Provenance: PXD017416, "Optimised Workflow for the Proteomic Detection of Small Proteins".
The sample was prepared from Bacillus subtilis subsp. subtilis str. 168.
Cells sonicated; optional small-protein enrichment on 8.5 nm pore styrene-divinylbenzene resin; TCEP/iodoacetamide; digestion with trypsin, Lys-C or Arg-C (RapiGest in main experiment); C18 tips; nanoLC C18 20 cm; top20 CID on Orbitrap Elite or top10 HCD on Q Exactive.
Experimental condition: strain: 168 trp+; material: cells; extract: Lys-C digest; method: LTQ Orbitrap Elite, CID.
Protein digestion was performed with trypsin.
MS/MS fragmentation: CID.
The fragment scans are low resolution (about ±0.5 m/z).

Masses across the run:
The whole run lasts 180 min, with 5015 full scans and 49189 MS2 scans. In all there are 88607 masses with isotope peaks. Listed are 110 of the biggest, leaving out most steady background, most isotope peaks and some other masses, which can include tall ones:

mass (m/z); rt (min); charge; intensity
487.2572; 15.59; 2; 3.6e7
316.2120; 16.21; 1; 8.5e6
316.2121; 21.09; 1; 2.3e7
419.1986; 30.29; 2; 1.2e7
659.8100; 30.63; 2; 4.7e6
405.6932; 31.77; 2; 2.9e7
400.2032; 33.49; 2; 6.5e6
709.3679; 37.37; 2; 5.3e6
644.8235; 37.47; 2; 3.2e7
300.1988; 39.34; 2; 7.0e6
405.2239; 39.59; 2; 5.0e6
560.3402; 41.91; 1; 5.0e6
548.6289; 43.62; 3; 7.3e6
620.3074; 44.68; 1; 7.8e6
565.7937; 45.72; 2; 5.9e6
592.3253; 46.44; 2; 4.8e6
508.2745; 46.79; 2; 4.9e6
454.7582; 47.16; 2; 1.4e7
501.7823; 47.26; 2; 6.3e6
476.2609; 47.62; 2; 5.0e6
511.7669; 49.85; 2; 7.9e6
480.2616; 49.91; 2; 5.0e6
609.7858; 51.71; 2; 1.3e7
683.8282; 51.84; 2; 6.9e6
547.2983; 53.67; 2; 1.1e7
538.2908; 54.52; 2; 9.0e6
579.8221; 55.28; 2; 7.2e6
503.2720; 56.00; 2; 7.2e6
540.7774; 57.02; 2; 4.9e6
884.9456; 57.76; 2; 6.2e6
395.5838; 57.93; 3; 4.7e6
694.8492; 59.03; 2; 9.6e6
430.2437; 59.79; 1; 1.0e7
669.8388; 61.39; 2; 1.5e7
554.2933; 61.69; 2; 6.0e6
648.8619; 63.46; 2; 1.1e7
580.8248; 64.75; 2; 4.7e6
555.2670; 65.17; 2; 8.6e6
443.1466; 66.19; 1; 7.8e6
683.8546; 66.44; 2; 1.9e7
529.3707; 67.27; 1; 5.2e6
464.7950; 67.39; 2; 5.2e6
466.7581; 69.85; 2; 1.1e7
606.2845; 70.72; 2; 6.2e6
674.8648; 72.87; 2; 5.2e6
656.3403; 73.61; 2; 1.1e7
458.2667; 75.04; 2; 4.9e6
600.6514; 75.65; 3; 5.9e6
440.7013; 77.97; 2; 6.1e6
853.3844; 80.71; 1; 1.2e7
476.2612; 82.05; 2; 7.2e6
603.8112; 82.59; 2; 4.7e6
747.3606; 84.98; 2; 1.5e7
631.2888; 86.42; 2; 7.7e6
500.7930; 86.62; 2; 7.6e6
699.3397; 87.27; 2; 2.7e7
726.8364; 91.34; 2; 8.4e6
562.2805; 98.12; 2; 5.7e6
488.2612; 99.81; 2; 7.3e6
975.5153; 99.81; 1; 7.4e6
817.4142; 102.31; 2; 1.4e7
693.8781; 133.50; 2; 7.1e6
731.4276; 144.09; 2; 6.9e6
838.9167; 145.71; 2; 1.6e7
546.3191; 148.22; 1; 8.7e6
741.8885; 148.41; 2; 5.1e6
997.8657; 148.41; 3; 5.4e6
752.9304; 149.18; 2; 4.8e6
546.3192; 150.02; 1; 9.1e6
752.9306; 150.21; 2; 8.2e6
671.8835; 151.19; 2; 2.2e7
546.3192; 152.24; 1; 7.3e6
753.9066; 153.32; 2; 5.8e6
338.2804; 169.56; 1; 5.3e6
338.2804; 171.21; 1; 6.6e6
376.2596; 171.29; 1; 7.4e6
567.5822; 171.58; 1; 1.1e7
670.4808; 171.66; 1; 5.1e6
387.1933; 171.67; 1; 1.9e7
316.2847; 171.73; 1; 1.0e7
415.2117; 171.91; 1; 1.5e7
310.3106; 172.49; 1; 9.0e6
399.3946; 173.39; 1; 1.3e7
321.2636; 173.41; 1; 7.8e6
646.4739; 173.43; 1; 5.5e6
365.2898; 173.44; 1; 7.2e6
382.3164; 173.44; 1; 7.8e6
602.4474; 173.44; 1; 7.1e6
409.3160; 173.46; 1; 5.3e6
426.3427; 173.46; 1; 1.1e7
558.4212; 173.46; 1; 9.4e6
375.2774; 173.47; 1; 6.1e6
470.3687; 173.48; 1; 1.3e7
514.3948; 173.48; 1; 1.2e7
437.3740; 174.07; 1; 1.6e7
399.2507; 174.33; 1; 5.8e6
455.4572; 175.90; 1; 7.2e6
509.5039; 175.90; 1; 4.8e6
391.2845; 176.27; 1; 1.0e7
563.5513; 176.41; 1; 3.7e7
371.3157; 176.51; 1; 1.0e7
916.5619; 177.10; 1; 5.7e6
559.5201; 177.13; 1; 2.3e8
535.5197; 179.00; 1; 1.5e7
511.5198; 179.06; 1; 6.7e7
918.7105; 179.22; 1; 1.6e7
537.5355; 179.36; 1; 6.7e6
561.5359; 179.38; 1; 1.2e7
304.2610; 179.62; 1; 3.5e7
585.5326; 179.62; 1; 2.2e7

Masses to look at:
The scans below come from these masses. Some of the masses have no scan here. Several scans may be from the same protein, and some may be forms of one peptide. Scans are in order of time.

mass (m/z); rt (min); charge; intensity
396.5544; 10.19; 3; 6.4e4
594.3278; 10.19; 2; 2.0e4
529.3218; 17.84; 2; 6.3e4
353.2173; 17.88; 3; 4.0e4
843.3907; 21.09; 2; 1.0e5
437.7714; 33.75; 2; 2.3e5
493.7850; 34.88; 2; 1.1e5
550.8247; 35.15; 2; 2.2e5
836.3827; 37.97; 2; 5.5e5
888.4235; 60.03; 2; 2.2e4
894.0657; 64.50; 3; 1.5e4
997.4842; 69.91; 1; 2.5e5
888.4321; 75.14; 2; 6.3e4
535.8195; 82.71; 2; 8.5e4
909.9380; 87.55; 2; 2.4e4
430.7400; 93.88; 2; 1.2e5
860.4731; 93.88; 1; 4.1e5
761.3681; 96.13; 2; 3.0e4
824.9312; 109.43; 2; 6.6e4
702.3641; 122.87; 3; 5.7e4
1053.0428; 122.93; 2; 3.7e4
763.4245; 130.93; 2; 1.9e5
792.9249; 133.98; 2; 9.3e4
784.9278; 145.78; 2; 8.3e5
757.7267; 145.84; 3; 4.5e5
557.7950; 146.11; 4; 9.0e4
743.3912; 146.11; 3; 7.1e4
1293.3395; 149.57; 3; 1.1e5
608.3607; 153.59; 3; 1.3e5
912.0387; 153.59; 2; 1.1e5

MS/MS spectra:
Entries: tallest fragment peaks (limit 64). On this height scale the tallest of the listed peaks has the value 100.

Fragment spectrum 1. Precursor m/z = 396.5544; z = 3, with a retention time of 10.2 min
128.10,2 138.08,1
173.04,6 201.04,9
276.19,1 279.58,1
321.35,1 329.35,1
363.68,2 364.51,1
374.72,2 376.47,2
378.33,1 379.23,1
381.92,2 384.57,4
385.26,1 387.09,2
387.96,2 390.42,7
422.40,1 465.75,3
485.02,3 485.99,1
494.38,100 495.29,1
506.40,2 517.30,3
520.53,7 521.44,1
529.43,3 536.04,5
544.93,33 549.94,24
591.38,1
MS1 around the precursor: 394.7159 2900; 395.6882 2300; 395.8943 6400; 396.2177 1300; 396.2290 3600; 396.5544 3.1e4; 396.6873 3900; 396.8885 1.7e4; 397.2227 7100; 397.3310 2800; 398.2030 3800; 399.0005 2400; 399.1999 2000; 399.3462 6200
Peaks accounted for: 465.75 is y9(2+); 494.38 is y10(2+) +G; 544.93 is y11(2+) +T; 201.04 is b2 +VT
Interpretation: VTGSGNNGRVVK, 0.99
Protein: Dihydrolipoyllysine-residue acetyltransferase component of pyruvate dehydrogenase complex (pdhC, P21883)

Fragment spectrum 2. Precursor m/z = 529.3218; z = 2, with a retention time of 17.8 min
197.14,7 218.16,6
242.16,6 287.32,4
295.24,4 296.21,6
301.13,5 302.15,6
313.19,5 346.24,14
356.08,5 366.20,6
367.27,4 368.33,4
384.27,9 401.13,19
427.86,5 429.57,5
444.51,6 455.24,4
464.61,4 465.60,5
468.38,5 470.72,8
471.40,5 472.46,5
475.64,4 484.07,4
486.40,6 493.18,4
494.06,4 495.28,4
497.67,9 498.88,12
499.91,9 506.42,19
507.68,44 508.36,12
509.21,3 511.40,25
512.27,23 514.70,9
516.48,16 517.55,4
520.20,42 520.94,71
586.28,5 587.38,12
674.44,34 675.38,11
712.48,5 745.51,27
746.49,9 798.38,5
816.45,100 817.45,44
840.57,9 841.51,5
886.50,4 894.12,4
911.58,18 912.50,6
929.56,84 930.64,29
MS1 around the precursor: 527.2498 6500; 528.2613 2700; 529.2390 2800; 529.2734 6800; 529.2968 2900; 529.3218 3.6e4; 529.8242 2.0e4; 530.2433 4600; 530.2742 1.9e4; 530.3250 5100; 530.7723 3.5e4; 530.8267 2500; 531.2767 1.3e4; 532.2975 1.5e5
Peaks accounted for: 218.16 is y2 +AK; 346.24 is y4 +GA; 516.48 is y6 +GI; 587.38 is y7 +A; 674.44 is y8 +S; 745.51 is y9 +A; 816.45 is y10 +A; 929.56 is y11 +L; 242.16 is b2 +KL; 313.19 is b3 +A; 384.27 is b4 +A; 471.40 is b5 +S; 712.48 is b8 +AGI; 840.57 is b10 +GA; 911.58 is b11 +A; 295.24 is b3-H2O; 296.21 is b3-NH3; 366.20 is b4-H2O; 520.20 is prec-H2O(2+); 517.55 is y6 M+1; 675.38 is y8 M+1; 746.49 is y9 M+1; 817.45 is y10 M+1; 841.51 is b10 M+1; 930.64 is y11 M+1
Interpretation: KLAASAGIGAAK, 0.99
Protein: Sporulation-control protein spo0M (spo0M, P71088)

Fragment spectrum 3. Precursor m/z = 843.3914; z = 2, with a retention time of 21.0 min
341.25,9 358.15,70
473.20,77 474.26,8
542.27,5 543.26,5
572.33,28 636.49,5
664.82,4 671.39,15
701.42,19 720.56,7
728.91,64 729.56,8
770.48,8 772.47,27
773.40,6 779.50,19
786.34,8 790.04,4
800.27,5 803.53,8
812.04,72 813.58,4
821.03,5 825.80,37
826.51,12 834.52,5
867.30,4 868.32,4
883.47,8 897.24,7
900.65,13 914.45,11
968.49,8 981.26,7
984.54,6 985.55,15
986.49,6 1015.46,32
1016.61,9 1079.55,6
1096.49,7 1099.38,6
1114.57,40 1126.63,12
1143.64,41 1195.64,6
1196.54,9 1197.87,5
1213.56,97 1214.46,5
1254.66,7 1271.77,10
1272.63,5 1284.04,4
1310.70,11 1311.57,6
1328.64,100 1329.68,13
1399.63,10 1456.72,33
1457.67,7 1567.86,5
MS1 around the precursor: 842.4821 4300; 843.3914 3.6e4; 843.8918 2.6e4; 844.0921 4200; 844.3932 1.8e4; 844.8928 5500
Peaks accounted for: 473.20 is y4; 572.33 is y5 +V; 701.42 is y6 +E; 772.47 is y7 +A; 900.65 is y8 +Q; 1015.46 is y9 +D; 1143.64 is y10 +Q; 1271.77 is y11 +Q; 636.49 is y11(2+); 1328.64 is y12 +G; 664.82 is y12(2+); 1399.63 is y13 +A; 1456.72 is y14 +G; 728.91 is y14(2+); 779.50 is y15(2+) +T; 543.26 is b6; 671.39 is b7 +Q; 786.34 is b8 +D; 914.45 is b9 +Q; 985.55 is b10 +A; 1114.57 is b11 +E; 1213.56 is b12 +V; 883.47 is y8-NH3; 1126.63 is y10-NH3; 1254.66 is y11-NH3; 770.48 is y15-H2O(2+); 968.49 is b10-NH3; 1096.49 is b11-H2O; 1195.64 is b12-H2O; 1196.54 is b12-NH3; 341.25 is y3-NH3 or b4-NH3; 358.15 is b4 or y3; 1310.70 is y12-H2O or b13-H2O; 834.52 is prec-H2O(2+); 474.26 is y4 M+1; 773.40 is y7 M+1; 986.49 is b10 M+1; 1016.61 is y9 M+1; 1214.46 is b12 M+1; 1272.63 is y11 M+1; 1329.68 is y12 M+1; 1457.67 is y14 M+1
Interpretation: [Carbamidomethyl]-ATGAGQQDQAEVDPNK, 0.80
Protein: Dihydrolipoyllysine-residue acetyltransferase component of pyruvate dehydrogenase complex (pdhC, P21883), if the peptide is right

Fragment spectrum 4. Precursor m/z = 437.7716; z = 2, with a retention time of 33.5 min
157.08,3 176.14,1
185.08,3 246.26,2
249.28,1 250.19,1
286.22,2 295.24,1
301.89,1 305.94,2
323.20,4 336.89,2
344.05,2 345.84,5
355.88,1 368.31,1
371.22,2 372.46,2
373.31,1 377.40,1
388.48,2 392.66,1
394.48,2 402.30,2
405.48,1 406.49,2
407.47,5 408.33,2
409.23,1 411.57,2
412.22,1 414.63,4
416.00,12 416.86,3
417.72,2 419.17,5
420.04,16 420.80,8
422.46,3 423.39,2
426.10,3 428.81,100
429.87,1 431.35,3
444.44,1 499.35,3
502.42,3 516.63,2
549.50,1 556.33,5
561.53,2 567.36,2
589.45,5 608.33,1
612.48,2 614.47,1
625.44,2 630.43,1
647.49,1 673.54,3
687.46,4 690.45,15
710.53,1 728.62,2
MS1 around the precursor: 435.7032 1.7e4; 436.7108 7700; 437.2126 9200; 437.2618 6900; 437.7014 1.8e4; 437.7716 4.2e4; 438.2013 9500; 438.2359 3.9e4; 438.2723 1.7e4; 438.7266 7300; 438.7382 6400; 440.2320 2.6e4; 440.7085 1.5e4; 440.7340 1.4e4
Peaks accounted for: 431.35 is y3 +LK[Carbamyl]K; 502.42 is y4 +A; 589.45 is y5 +S; 690.45 is y6 +T; 345.84 is y6(2+); 402.30 is y7(2+) +L; 185.08 is b2 +AL; 157.08 is a2; 428.81 is prec-H2O(2+)
Interpretation: ALTSALK[Carbamyl]K, 0.80
Protein: Dihydrolipoyllysine-residue acetyltransferase component of pyruvate dehydrogenase complex (pdhC, P21883), if the peptide is right

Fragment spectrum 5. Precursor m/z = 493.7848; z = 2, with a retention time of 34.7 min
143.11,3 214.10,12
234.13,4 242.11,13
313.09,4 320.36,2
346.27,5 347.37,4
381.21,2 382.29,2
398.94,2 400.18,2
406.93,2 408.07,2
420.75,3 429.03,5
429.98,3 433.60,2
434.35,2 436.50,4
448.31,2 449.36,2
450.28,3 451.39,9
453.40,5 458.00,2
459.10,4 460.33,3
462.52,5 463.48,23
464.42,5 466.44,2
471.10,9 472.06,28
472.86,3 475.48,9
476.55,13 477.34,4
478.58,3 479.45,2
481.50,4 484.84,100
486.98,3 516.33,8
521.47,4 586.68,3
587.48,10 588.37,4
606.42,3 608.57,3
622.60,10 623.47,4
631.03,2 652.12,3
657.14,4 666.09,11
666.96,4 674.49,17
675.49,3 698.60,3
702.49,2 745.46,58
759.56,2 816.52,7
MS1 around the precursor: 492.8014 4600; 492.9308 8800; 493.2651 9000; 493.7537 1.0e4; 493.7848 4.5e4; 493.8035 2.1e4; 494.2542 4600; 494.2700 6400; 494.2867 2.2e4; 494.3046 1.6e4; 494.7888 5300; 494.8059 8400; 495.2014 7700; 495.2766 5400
Against scan 2, this peptide measures about 71.07 Da lighter. Recurring here: scan 2's y4, y6, y7, y8, y9 and y10. Moved by the same mass: that scan's b3 to 242.11 (b2 here), b4 to 313.09 (b3 here), b5 to 400.18 (b4 here).
Peaks accounted for: 346.27 is y4; 516.33 is y6 +GI; 587.48 is y7 +A; 674.49 is y8 +S; 745.46 is y9 +A; 816.52 is y10 +A; 242.11 is b2 +[Carbamidomethyl]-LA; 313.09 is b3 +A; 400.18 is b4 +S; 471.10 is b5 +A; 698.60 is b8 +GIG; 382.29 is b4-H2O; 453.40 is b5-H2O; 143.11 is a1; 214.10 is a2; 484.84 is prec-H2O(2+); 588.37 is y7 M+1; 675.49 is y8 M+1
Interpretation: [Carbamidomethyl]-LAASAGIGAAK, 0.80
Protein: Sporulation-control protein spo0M (spo0M, P71088), if the peptide is right

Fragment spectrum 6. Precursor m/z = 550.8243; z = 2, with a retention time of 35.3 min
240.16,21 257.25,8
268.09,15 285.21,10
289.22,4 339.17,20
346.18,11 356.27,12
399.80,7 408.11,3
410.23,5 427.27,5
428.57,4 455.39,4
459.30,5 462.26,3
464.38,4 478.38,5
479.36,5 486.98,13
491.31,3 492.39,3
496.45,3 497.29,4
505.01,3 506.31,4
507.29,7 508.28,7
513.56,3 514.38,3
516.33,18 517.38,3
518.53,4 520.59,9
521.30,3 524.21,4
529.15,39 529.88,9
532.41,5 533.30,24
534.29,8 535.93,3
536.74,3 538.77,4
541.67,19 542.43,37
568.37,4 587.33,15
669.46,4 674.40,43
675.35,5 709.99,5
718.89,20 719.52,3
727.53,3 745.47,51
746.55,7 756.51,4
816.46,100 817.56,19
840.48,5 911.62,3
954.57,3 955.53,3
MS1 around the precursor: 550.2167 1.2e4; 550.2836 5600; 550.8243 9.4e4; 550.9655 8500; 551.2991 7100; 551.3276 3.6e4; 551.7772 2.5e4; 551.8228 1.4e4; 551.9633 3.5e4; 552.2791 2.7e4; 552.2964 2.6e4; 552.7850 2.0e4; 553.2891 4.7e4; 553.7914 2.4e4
Against scan 2, the neutral mass is about 43.00 Da heavier. Recurring here: that scan's y4, y6, y7, y8, y9 and y10. Moved by the same mass: scan 2's b2 to 285.21, b3 to 356.27, b4 to 427.27, b5 to 514.38, b11 to 954.57.
Peaks accounted for: 289.22 is y3 +AAK; 346.18 is y4 +G; 459.30 is y5 +I; 516.33 is y6 +G; 587.33 is y7 +A; 674.40 is y8 +S; 745.47 is y9 +A; 816.46 is y10 +A; 285.21 is b2 +[Carbamyl]-KL; 356.27 is b3 +A; 427.27 is b4 +A; 514.38 is b5 +S; 954.57 is b11; 911.62 is y11-H2O; 268.09 is b2-NH3; 339.17 is b3-NH3; 410.23 is b4-NH3; 497.29 is b5-NH3; 568.37 is b6-NH3; 257.25 is a2; 541.67 is prec-H2O(2+); 517.38 is y6 M+1; 675.35 is y8 M+1; 746.55 is y9 M+1; 817.56 is y10 M+1
Interpretation: [Carbamyl]-KLAASAGIGAAK, 0.60 or K[Carbamyl]LAASAGIGAAK, 0.25
Positional isomers that this scan does not fully resolve.
Protein: Sporulation-control protein spo0M (spo0M, P71088)

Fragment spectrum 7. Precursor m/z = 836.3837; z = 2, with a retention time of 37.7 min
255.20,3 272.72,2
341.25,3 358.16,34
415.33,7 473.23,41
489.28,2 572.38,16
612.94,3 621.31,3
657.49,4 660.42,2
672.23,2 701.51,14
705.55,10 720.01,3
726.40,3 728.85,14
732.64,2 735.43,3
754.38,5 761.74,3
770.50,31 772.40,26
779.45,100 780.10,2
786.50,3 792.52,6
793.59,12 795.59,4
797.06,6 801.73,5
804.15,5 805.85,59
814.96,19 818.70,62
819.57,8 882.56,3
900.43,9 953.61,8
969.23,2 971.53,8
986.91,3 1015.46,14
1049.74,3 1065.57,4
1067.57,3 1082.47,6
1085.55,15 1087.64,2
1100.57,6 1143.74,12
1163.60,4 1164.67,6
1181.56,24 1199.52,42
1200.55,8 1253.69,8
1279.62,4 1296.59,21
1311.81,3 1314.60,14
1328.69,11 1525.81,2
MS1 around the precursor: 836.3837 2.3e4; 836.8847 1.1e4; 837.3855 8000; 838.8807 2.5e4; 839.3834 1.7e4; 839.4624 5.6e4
Peaks accounted for: 358.16 is y3 +PNK; 473.23 is y4 +D; 572.38 is y5 +V; 701.51 is y6 +E; 1015.46 is y9 +DQA; 1143.74 is y10 +Q; 1328.69 is y12 +GQ; 728.85 is y14(2+) +GA; 779.45 is y15(2+) +T; 971.53 is b10; 1100.57 is b11 +E; 1199.52 is b12 +V; 1314.60 is b13 +D; 1525.81 is b15 +PN; 341.25 is y3-NH3; 1253.69 is y11-H2O; 770.50 is y15-H2O(2+); 255.20 is b3-H2O; 1082.47 is b11-H2O; 1181.56 is b12-H2O; 1296.59 is b13-H2O; 772.40 is y7 or b8; 900.43 is b9 or y8; 1200.55 is b12 M+1
Interpretation: [Carbamyl]-ATGAGQQDQAEVDPNK, 0.90
Protein: Dihydrolipoyllysine-residue acetyltransferase component of pyruvate dehydrogenase complex (pdhC, P21883)

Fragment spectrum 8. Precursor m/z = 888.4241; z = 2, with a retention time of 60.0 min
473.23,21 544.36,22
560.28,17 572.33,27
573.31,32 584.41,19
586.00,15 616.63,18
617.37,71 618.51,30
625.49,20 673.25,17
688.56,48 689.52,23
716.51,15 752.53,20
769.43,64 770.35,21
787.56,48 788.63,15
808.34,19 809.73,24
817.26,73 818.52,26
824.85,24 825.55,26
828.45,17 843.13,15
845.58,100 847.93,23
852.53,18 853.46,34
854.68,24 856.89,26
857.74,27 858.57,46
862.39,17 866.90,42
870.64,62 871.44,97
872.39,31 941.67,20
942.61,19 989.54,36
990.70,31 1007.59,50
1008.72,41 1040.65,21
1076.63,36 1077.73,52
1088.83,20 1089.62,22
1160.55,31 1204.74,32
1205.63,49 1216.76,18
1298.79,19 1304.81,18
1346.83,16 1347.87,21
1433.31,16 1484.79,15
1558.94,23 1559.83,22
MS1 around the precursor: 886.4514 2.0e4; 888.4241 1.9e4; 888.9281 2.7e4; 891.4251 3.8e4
Peaks accounted for: 560.28 is y5; 617.37 is y6 +G; 688.56 is y7 +A; 817.26 is y8 +E; 989.54 is y10 +TA; 1076.63 is y11 +S; 1204.74 is y12 +Q; 716.51 is y14(2+) +QV; 473.23 is b4; 572.33 is b5 +V; 787.56 is b7 +QS; 1216.76 is b12; 1558.94 is b15 +QDV; 1484.79 is y15-H2O; 769.43 is b7-H2O; 544.36 is a5; 618.51 is y6 M+1; 689.52 is y7 M+1; 788.63 is b7 M+1; 1559.83 is b15 M+1
Interpretation: [Carbamyl]-TEAQVQSTAEAGQDVAK, 0.85
Protein: Dihydrolipoyllysine-residue acetyltransferase component of pyruvate dehydrogenase complex (pdhC, P21883)

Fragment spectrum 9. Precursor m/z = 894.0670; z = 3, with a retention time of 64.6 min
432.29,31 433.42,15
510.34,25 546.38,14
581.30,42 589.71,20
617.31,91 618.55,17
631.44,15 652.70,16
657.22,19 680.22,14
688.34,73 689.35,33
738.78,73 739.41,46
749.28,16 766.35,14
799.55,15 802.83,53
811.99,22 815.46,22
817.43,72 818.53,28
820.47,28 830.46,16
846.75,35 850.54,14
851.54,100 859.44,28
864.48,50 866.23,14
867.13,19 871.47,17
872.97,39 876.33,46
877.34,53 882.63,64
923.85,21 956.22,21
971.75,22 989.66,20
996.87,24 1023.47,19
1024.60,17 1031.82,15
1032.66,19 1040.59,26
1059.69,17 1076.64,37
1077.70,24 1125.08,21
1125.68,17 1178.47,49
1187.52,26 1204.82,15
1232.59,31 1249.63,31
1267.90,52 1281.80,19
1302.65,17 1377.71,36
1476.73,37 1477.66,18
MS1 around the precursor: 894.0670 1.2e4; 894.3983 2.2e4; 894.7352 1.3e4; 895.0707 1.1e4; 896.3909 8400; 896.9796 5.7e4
Against scan 8, the neutral mass is about 904.35 Da heavier. Shared peaks include scan 8's y6, y7, y8, y10, y11 and y12. Shifted by that mass: that scan's b4 to 1377.71 (b13 here), b5 to 1476.73 (b14 here).
Peaks accounted for: 617.31 is y6; 688.34 is y7 +A; 817.43 is y8 +E; 989.66 is y10 +TA; 1076.64 is y11 +S; 1204.82 is y12 +Q; 652.70 is y13(2+) +V; 867.13 is y17(2+); 749.28 is b7; 820.47 is b8 +A; 1178.47 is b11 +KTE; 1249.63 is b12 +A; 1377.71 is b13 +Q; 1476.73 is b14 +V; 738.78 is b14(2+); 802.83 is b15(2+) +Q; 846.75 is b16(2+) +S; 996.87 is b19(2+) +TAE; 1032.66 is b20(2+) +A; 1267.90 is b25(2+); 799.55 is y8-H2O; 871.47 is y9-NH3; 1059.69 is y11-NH3; 1281.80 is y25-H2O(2+); 432.29 is y4 or b4; 1125.08 is b22(2+) or y22(2+); 818.53 is y8 M+1; 1077.70 is y11 M+1; 1477.66 is b14 M+1
Interpretation: [Carbamyl]-GSDESDDAKTEAQVQSTAEAGQDVAK, 0.50 or GSDESDDAK[Carbamyl]TEAQVQSTAEAGQDVAK, 0.20
Positional isomers that this scan does not fully resolve.
Protein: Dihydrolipoyllysine-residue acetyltransferase component of pyruvate dehydrogenase complex (pdhC, P21883), if the peptide is right

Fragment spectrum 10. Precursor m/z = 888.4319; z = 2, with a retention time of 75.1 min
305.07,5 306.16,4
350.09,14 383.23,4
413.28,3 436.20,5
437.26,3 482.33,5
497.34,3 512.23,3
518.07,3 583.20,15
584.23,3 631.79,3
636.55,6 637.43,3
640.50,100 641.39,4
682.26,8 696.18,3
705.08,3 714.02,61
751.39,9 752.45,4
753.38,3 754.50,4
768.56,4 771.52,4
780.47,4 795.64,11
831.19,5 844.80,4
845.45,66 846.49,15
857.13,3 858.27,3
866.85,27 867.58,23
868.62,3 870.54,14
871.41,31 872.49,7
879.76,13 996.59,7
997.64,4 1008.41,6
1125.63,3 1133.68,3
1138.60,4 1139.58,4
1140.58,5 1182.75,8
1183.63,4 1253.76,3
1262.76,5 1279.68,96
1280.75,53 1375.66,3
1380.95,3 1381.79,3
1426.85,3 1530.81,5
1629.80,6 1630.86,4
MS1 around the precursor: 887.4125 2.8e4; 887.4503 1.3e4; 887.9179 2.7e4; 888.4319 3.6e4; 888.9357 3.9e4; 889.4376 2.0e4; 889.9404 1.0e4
Peaks accounted for: 383.23 is y3 +HVK; 482.33 is y4 +V; 640.50 is y6 +GT; 768.56 is y7 +Q; 867.58 is y8 +V; 996.59 is y9 +E; 1125.63 is y10 +E; 1182.75 is y11 +G; 1279.68 is y12 +P; 1426.85 is y13 +F; 714.02 is y13(2+); 795.64 is y14(2+) +Y; 831.19 is y15(2+) +A; 350.09 is b3 +DAY; 497.34 is b4 +F; 780.47 is b7 +PGE; 1008.41 is b9 +EV; 1530.81 is b14; 1629.80 is b15 +V; 751.39 is y7-NH3; 1262.76 is y12-NH3; 1375.66 is b13-H2O; 583.20 is y5 or y11-H2O(2+); 879.76 is prec-H2O(2+); 641.39 is y6 M+1; 868.62 is y8 M+1; 997.64 is y9 M+1; 1183.63 is y11 M+1; 1280.75 is y12 M+1; 1630.86 is b15 M+1
Interpretation: DAYFPGEEVQGTVHVK, 0.99
Protein: Sporulation-control protein spo0M (spo0M, P71088)

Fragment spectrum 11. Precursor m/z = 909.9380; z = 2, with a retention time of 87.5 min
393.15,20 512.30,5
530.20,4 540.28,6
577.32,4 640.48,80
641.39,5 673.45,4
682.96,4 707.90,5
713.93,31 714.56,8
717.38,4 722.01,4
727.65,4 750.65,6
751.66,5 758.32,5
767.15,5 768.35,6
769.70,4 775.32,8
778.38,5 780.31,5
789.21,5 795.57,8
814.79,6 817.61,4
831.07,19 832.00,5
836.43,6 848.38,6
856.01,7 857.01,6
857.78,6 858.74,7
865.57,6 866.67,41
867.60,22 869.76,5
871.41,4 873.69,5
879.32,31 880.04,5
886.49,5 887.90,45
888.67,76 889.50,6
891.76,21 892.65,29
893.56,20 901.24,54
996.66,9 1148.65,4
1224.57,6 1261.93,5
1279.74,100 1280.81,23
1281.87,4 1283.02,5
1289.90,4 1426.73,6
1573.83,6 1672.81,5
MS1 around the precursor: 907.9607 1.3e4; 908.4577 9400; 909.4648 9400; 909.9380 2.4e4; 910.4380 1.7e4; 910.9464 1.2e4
Against scan 10, the neutral mass is about 43.01 Da heavier. Recurring here: that scan's y6, y8, y9, y12, y13, y13(2+), y14(2+) and y15(2+). Shifted by that mass: that scan's b3 to 393.15, b4 to 540.28, b14 to 1573.83, b15 to 1672.81.
Peaks accounted for: 640.48 is y6; 867.60 is y8 +VQ; 996.66 is y9 +E; 1279.74 is y12 +PGE; 1426.73 is y13 +F; 713.93 is y13(2+); 795.57 is y14(2+) +Y; 831.07 is y15(2+) +A; 393.15 is b3 +[Carbamyl]-DAY; 540.28 is b4 +F; 1573.83 is b14; 1672.81 is b15 +V; 512.30 is a4; 901.24 is prec-H2O(2+); 641.39 is y6 M+1; 1280.81 is y12 M+1
Interpretation: [Carbamyl]-DAYFPGEEVQGTVHVK, 0.85
Protein: Sporulation-control protein spo0M (spo0M, P71088)

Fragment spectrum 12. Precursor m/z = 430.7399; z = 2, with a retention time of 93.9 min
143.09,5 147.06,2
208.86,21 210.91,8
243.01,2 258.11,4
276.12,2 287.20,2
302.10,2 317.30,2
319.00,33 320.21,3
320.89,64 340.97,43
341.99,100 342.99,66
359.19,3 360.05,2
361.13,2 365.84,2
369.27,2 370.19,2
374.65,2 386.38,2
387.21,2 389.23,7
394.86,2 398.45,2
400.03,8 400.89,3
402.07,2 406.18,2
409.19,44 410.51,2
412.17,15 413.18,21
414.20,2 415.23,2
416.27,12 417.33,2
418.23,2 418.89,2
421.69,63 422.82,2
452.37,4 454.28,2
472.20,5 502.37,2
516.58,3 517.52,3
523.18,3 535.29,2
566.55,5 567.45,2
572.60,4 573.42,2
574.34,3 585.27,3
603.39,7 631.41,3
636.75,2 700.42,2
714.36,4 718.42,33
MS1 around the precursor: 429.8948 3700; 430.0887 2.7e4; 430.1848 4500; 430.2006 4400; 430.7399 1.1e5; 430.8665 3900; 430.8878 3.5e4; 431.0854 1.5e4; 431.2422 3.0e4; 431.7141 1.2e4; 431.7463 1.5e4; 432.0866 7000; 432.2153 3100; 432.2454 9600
Peaks accounted for: 147.06 is y1 +K; 276.12 is y2 +E; 389.23 is y3 +L; 603.39 is y5 +TI; 718.42 is y6 +D; 143.09 is b1 +[Carbamyl]-V; 359.19 is b3 +DT; 472.20 is b4 +I; 714.36 is b6 +LE; 454.28 is b4-H2O; 421.69 is prec-H2O(2+)
Interpretation: [Carbamyl]-VDTILEK, 0.85
Protein: Sporulation-control protein spo0M (spo0M, P71088)

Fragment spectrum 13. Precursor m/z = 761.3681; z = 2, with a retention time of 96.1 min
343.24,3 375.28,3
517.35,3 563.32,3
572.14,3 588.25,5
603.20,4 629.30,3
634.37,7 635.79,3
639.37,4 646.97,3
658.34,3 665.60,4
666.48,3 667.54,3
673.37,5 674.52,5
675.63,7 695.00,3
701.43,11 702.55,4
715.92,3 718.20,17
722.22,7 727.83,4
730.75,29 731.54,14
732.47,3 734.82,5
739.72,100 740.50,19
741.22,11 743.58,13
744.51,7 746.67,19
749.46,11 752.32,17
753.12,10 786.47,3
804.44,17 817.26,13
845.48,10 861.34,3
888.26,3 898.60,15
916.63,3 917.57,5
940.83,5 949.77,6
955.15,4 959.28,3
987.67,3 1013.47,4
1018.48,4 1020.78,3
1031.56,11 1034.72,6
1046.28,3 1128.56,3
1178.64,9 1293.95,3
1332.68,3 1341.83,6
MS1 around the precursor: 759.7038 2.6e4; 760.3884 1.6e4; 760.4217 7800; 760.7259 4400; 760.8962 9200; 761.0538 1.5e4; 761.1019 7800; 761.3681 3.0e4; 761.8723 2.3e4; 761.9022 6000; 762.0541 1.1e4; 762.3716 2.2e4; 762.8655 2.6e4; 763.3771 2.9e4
Peaks accounted for: 563.32 is y5; 634.37 is y6 +A; 804.44 is y8 +GI; 917.57 is y9 +I; 1031.56 is y10 +N; 1178.64 is y11 +F; 1341.83 is y12 +Y; 718.20 is b5; 786.47 is y8-H2O; 588.25 is b4-NH3; 701.43 is b5-NH3; 1128.56 is b10-NH3; 752.32 is prec-H2O(2+); 702.55 is b5-NH3 M+1
Interpretation: [Carbamyl]-HYFNIGIAADTEK, 0.90
Protein: Dihydrolipoyllysine-residue acetyltransferase component of pyruvate dehydrogenase complex (pdhC, P21883)

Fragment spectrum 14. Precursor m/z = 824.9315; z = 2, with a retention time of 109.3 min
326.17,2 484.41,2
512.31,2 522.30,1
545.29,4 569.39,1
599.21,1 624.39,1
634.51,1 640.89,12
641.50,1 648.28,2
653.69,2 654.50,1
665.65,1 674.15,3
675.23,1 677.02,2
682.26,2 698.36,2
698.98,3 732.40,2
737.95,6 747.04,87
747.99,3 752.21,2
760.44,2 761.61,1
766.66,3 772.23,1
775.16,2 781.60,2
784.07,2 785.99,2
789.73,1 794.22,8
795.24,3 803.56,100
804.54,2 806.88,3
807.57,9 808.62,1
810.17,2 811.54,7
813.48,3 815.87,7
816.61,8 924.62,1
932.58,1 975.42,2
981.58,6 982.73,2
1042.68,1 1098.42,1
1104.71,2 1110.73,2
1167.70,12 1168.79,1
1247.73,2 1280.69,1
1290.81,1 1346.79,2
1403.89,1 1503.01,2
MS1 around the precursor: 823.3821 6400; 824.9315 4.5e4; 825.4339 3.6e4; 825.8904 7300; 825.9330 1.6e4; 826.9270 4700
Peaks accounted for: 545.29 is y5; 811.54 is y7 +HE; 981.58 is y9 +GI; 1110.73 is y10 +E; 1167.70 is y11 +G; 640.89 is y12(2+) +I; 698.36 is y13(2+) +D; 747.04 is y14(2+) +P; 1503.01 is b14; 737.95 is y14-H2O(2+); 982.73 is y9 M+1; 1168.79 is y11 M+1
Interpretation: [Carbamyl]-LPDIGEGIHEGEIVK, 0.80
Protein: Dihydrolipoyllysine-residue acetyltransferase component of pyruvate dehydrogenase complex (pdhC, P21883), if the peptide is right

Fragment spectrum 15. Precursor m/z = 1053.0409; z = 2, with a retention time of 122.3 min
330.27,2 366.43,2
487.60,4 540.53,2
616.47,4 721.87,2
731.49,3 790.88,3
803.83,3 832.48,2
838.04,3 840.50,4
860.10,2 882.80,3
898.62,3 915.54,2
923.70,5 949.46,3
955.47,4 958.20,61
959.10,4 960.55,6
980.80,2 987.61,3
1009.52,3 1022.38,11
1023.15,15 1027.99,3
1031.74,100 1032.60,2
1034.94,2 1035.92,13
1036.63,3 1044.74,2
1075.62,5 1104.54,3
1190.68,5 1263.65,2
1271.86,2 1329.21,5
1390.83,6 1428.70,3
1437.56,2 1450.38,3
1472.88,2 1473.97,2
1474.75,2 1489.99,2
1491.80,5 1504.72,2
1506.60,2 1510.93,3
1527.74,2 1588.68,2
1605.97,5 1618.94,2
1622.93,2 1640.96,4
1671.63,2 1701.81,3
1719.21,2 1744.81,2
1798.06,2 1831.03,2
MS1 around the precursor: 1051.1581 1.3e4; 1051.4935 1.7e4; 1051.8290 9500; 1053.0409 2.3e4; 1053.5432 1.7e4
Peaks accounted for: 616.47 is y5; 731.49 is y6 +D; 832.48 is y7 +T; 960.55 is y8 +K; 1075.62 is y9 +D; 1190.68 is y10 +D; 1390.83 is y12 +SI; 1491.80 is y13 +T; 1605.97 is y14 +N; 860.10 is y15(2+) +L; 958.20 is y17(2+) +PV; 915.54 is b8; 1618.94 is b14; 1831.03 is b16 +VI; 1473.97 is y13-H2O; 898.62 is b8-NH3
Interpretation: [Carbamyl]-FPVLNTSIDDKTDEVIQK, 0.90
Protein: Dihydrolipoyllysine-residue acetyltransferase component of pyruvate dehydrogenase complex (pdhC, P21883)

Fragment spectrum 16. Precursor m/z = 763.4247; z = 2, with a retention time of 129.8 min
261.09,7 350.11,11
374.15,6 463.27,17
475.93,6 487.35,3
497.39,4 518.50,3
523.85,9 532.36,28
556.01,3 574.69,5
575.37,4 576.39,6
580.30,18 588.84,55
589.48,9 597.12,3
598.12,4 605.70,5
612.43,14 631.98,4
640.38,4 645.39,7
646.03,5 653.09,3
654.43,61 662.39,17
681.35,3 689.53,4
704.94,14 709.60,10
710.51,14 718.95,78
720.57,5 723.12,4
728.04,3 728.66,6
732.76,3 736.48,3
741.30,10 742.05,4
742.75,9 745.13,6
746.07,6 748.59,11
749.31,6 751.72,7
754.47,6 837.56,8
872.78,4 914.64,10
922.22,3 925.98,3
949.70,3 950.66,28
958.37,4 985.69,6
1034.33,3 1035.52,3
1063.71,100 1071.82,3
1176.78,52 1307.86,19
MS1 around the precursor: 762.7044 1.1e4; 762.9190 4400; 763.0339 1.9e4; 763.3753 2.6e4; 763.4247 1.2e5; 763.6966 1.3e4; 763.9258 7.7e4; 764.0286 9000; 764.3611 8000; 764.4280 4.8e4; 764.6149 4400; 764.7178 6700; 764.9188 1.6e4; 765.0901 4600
Peaks accounted for: 350.11 is y3 +MEA; 463.27 is y4 +L; 576.39 is y5 +I; 689.53 is y6 +L; 914.64 is y8 +PQ; 497.39 is b4; 612.43 is b5 +D; 709.60 is b6 +P; 837.56 is b7 +Q; 950.66 is b8 +L; 1063.71 is b9 +I; 532.36 is b9(2+); 1176.78 is b10 +L; 588.84 is b10(2+); 1307.86 is b11 +M; 654.43 is b11(2+); 718.95 is b12(2+) +E; 754.47 is prec-H2O(2+)
Interpretation: RLLNDPQLILMEA, 0.99
Protein: Dihydrolipoyllysine-residue acetyltransferase component of pyruvate dehydrogenase complex (pdhC, P21883)

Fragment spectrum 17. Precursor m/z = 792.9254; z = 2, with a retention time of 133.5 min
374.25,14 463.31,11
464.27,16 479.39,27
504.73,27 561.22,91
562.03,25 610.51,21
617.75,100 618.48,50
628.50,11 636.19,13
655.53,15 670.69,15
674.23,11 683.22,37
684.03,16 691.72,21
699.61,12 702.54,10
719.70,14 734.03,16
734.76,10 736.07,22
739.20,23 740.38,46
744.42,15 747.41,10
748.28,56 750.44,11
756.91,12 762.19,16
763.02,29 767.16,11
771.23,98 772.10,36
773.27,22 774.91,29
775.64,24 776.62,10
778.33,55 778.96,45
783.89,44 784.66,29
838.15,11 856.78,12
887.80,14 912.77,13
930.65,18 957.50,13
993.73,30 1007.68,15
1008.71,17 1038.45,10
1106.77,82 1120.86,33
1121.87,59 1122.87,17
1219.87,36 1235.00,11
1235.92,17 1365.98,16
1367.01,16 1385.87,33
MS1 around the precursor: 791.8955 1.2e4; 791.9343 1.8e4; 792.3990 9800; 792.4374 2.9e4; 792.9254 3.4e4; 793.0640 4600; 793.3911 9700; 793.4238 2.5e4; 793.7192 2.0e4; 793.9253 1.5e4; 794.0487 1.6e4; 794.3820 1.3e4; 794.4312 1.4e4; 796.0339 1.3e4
Peaks accounted for: 479.39 is y4; 930.65 is y8; 1385.87 is y12; 655.53 is b5; 993.73 is b8 +PQL; 1106.77 is b9 +I; 1219.87 is b10 +L; 610.51 is b10(2+); 1367.01 is b11 +M[Oxidation]; 783.89 is prec-H2O(2+)
Interpretation: [Carbamyl]-RLLNDPQLILM[Oxidation]EA, 0.85
Protein: Dihydrolipoyllysine-residue acetyltransferase component of pyruvate dehydrogenase complex (pdhC, P21883)

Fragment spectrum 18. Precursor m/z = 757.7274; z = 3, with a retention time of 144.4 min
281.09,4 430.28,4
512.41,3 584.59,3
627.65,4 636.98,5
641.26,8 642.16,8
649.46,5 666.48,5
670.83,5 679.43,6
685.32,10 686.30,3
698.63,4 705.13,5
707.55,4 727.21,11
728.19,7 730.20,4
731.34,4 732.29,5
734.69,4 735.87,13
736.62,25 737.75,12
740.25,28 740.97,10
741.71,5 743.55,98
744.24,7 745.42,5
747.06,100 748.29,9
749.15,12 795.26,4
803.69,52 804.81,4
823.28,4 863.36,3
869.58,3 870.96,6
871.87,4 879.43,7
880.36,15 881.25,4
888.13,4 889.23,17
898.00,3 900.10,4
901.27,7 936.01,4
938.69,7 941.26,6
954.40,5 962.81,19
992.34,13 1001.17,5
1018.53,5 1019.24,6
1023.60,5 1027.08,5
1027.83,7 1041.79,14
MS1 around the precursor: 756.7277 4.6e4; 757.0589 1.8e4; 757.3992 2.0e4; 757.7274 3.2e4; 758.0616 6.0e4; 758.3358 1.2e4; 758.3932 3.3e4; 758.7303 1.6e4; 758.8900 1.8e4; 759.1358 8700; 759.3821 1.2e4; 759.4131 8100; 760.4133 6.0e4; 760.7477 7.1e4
Peaks accounted for: 747.06 is y14(2+); 803.69 is y15(2+) +L; 889.23 is y16(2+) +K[Carbamyl]; 962.81 is y17(2+) +F; 1027.08 is y18(2+) +E; 685.32 is y18(3+); 880.36 is y16-H2O(2+) or y16-NH3(2+)
Interpretation: AFEFK[Carbamyl]LPDIGEGIHEGEIVK, 0.35
Protein: Dihydrolipoyllysine-residue acetyltransferase component of pyruvate dehydrogenase complex (pdhC, P21883), if the peptide is right

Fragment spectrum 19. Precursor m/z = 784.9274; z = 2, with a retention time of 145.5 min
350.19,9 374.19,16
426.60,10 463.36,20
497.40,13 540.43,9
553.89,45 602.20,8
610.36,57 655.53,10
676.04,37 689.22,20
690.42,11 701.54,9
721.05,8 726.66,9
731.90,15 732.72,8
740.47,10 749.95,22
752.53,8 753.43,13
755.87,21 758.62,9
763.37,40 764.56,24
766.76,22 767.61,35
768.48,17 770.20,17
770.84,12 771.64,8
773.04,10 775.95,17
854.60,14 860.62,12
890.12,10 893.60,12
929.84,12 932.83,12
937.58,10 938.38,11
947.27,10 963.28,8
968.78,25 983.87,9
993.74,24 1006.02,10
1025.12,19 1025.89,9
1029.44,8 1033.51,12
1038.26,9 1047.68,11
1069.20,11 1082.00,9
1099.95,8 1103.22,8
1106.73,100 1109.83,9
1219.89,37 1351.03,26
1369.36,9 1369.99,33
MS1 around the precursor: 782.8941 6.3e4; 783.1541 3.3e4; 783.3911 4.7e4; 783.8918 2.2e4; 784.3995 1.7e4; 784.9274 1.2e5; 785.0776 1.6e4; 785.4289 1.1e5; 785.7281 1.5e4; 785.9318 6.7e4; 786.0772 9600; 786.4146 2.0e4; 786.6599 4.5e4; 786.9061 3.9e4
Compared with scan 17, the neutral mass is about 16.00 Da lighter. Recurring here: that scan's b5, b8, b9 and b10. Moved by the same mass: that scan's b11 to 1351.03, y4 to 463.36, y12 to 1369.99.
Peaks accounted for: 350.19 is y3 +MEA; 463.36 is y4 +L; 1369.99 is y12; 426.60 is b3 +[Carbamyl]-RLL; 540.43 is b4 +N; 655.53 is b5 +D; 752.53 is b6 +P; 993.74 is b8 +QL; 1106.73 is b9 +I; 553.89 is b9(2+); 1219.89 is b10 +L; 1351.03 is b11 +M; 676.04 is b11(2+); 775.95 is prec-H2O(2+)
Interpretation: [Carbamyl]-RLLNDPQLILMEA, 0.75
Protein: Dihydrolipoyllysine-residue acetyltransferase component of pyruvate dehydrogenase complex (pdhC, P21883), if the peptide is right

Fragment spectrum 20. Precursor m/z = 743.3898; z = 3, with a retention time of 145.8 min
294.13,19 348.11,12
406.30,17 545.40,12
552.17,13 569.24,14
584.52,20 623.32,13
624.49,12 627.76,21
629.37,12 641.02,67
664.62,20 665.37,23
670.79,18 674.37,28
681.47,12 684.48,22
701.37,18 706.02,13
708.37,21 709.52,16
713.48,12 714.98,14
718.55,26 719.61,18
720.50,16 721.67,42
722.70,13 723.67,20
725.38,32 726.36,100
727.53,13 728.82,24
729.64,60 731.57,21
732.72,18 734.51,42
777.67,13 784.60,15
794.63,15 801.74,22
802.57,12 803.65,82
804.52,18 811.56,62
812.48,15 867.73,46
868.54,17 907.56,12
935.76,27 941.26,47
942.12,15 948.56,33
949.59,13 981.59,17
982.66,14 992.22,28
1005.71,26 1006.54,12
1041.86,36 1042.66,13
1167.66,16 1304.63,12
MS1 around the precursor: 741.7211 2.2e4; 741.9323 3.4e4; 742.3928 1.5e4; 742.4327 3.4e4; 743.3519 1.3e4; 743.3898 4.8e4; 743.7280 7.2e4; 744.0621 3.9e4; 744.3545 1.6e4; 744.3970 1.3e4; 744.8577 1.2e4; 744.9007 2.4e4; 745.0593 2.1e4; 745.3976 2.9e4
Peaks accounted for: 545.40 is y5; 674.37 is y6 +E; 811.56 is y7 +H; 406.30 is y7(2+); 981.59 is y9 +GI; 1167.66 is y11 +GE; 584.52 is y11(2+); 641.02 is y12(2+) +I; 803.65 is y15(2+) +LPD; 867.73 is y16(2+) +K; 941.26 is y17(2+) +F; 1005.71 is y18(2+) +E; 348.11 is b3 +AFE; 623.32 is b5 +FK; 948.56 is b8 +LPD; 1304.63 is b12; 935.76 is b17(2+); 992.22 is b18(2+) +I; 1041.86 is b19(2+) +V; 907.56 is y8-NH3; 812.48 is y7 M+1; 949.59 is b8 M+1
Interpretation: AFEFKLPDIGEGIHEGEIVK, 0.99
Protein: Dihydrolipoyllysine-residue acetyltransferase component of pyruvate dehydrogenase complex (pdhC, P21883)

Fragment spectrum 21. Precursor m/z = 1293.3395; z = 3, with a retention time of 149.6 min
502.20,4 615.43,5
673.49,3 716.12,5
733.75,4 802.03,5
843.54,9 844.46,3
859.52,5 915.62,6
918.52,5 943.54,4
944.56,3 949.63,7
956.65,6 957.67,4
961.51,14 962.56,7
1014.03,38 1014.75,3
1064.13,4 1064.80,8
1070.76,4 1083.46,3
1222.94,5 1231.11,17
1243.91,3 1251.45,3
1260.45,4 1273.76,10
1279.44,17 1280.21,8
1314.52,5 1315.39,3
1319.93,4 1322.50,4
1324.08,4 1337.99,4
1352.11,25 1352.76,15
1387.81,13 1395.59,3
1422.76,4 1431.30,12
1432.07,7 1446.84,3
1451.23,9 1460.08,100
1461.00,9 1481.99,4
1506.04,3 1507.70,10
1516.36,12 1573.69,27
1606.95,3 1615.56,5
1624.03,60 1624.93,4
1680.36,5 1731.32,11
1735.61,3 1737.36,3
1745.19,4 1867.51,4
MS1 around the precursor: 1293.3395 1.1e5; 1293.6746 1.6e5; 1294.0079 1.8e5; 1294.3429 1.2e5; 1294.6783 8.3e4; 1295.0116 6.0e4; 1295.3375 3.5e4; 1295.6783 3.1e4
Peaks accounted for: 673.49 is y6; 843.54 is y8 +GI; 956.65 is y9 +L; 802.03 is y15(2+); 915.62 is y17(2+) +IN; 1014.03 is y19(2+) +PV; 1064.13 is y20(2+) +T; 1231.11 is y22(2+) +WF; 1352.11 is y25(2+) +GGQ; 961.51 is b9; 1507.70 is y29-NH3(2+); 502.20 is b5-H2O; 615.43 is b6-H2O; 943.54 is b9-H2O; 1273.76 is b14-NH3; 844.46 is y8 M+1; 962.56 is b9 M+1
Interpretation: [Carbamyl]-GASC[Carbamidomethyl]TITNIGSAGGQWFTPVINHPEVAILGIGRIAEK, 0.35
Protein: Dihydrolipoyllysine-residue acetyltransferase component of pyruvate dehydrogenase complex (pdhC, P21883), if the peptide is right

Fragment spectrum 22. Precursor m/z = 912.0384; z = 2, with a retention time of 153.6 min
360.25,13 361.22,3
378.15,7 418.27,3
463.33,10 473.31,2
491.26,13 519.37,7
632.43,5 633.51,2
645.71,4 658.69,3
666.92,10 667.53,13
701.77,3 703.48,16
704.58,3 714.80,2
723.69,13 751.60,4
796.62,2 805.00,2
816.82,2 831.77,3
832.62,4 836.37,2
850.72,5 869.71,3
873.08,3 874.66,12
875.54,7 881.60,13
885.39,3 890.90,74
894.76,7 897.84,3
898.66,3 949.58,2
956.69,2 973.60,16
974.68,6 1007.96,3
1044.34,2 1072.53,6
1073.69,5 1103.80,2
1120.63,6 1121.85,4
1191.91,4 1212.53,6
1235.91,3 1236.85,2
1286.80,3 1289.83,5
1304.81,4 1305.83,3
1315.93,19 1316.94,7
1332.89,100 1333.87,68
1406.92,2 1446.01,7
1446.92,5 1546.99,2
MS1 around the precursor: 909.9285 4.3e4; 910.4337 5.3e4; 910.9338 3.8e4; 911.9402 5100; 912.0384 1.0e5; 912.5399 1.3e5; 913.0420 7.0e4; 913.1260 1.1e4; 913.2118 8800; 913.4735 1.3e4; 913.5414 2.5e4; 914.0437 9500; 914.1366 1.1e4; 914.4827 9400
Peaks accounted for: 418.27 is y4; 519.37 is y5 +T; 632.43 is y6 +L; 703.48 is y7 +A; 874.66 is y8 +K[Carbamyl]; 973.60 is y9 +V; 1235.91 is y11 +YV; 1332.89 is y12 +P; 666.92 is y12(2+); 1446.01 is y13 +L; 723.69 is y13(2+); 805.00 is y14(2+) +Y; 378.15 is b3 +LTY; 491.26 is b4 +L; 751.60 is b6 +PY; 949.58 is b8 +VV; 1120.63 is b9 +K[Carbamyl]; 1304.81 is b11 +AL; 956.69 is y9-NH3; 1315.93 is y12-NH3; 360.25 is b3-H2O; 473.31 is b4-H2O; 832.62 is b7-H2O; 1286.80 is b11-H2O; 1546.99 is b14-NH3; 463.33 is a4; 361.22 is b3-H2O M+1; 633.51 is y6 M+1; 704.58 is y7 M+1; 875.54 is y8 M+1; 974.68 is y9 M+1; 1236.85 is y11 M+1; 1305.83 is b11 M+1; 1316.94 is y12-NH3 M+1; 1333.87 is y12 M+1; 1446.92 is y13 M+1
Interpretation: LTYLPYVVK[Carbamyl]ALTSALK, 0.90
Protein: Dihydrolipoyllysine-residue acetyltransferase component of pyruvate dehydrogenase complex (pdhC, P21883)

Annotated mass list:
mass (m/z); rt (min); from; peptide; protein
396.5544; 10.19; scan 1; VTGSGNNGRVVK; pdhC
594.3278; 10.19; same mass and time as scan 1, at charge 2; VTGSGNNGRVVK; pdhC
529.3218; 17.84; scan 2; KLAASAGIGAAK; spo0M
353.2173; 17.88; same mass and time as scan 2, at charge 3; KLAASAGIGAAK; spo0M
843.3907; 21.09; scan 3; [Carbamidomethyl]-ATGAGQQDQAEVDPNK (uncertain); pdhC, if the peptide is right
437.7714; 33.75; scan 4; ALTSALK[Carbamyl]K (uncertain); pdhC, if the peptide is right
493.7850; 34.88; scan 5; [Carbamidomethyl]-LAASAGIGAAK (uncertain); spo0M, if the peptide is right
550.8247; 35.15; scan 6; [Carbamyl]-KLAASAGIGAAK (site uncertain); spo0M
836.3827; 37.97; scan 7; [Carbamyl]-ATGAGQQDQAEVDPNK; pdhC
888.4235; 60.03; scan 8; [Carbamyl]-TEAQVQSTAEAGQDVAK; pdhC
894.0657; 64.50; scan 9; [Carbamyl]-GSDESDDAKTEAQVQSTAEAGQDVAK (uncertain); pdhC, if the peptide is right
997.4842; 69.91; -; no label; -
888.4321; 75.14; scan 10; DAYFPGEEVQGTVHVK; spo0M
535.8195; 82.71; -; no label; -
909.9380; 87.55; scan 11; [Carbamyl]-DAYFPGEEVQGTVHVK; spo0M
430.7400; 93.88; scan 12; [Carbamyl]-VDTILEK; spo0M
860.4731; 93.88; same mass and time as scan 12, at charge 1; [Carbamyl]-VDTILEK; spo0M
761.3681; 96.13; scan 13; [Carbamyl]-HYFNIGIAADTEK; pdhC
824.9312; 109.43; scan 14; [Carbamyl]-LPDIGEGIHEGEIVK (uncertain); pdhC, if the peptide is right
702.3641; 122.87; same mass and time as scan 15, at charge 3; [Carbamyl]-FPVLNTSIDDKTDEVIQK; pdhC
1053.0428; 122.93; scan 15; [Carbamyl]-FPVLNTSIDDKTDEVIQK; pdhC
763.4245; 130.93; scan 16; RLLNDPQLILMEA; pdhC
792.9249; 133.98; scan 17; [Carbamyl]-RLLNDPQLILM[Oxidation]EA; pdhC
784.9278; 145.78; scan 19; [Carbamyl]-RLLNDPQLILMEA (uncertain); pdhC, if the peptide is right
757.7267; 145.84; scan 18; AFEFK[Carbamyl]LPDIGEGIHEGEIVK (only a guess); pdhC, if the peptide is right
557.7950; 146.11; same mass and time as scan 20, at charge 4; AFEFKLPDIGEGIHEGEIVK; pdhC
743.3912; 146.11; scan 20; AFEFKLPDIGEGIHEGEIVK; pdhC
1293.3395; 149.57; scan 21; [Carbamyl]-GASC[Carbamidomethyl]TITNIGSAGGQWFTPVINHPEVAILGIGRIAEK (only a guess); pdhC, if the peptide is right
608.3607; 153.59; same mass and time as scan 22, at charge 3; LTYLPYVVK[Carbamyl]ALTSALK; pdhC
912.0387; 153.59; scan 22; LTYLPYVVK[Carbamyl]ALTSALK; pdhC

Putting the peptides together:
- Scans 1, 7, 8, 13, 15, 16, 17, 20 and 22: 8 peptides of Dihydrolipoyllysine-residue acetyltransferase component of pyruvate dehydrogenase complex (pdhC, P21883). These scans cover residues 2-21, 97-113, 123-138, 160-171, 267-282, 284-314 and 430-442 of its 442 residues. Scans 3, 4, 9, 14, 18, 19 and 21 may belong here too.
- Scans 2, 6, 10, 11 and 12: 3 peptides of Sporulation-control protein spo0M (spo0M, P71088). These scans cover residues 6-40 of its 258 residues. Scan 5 may belong here too.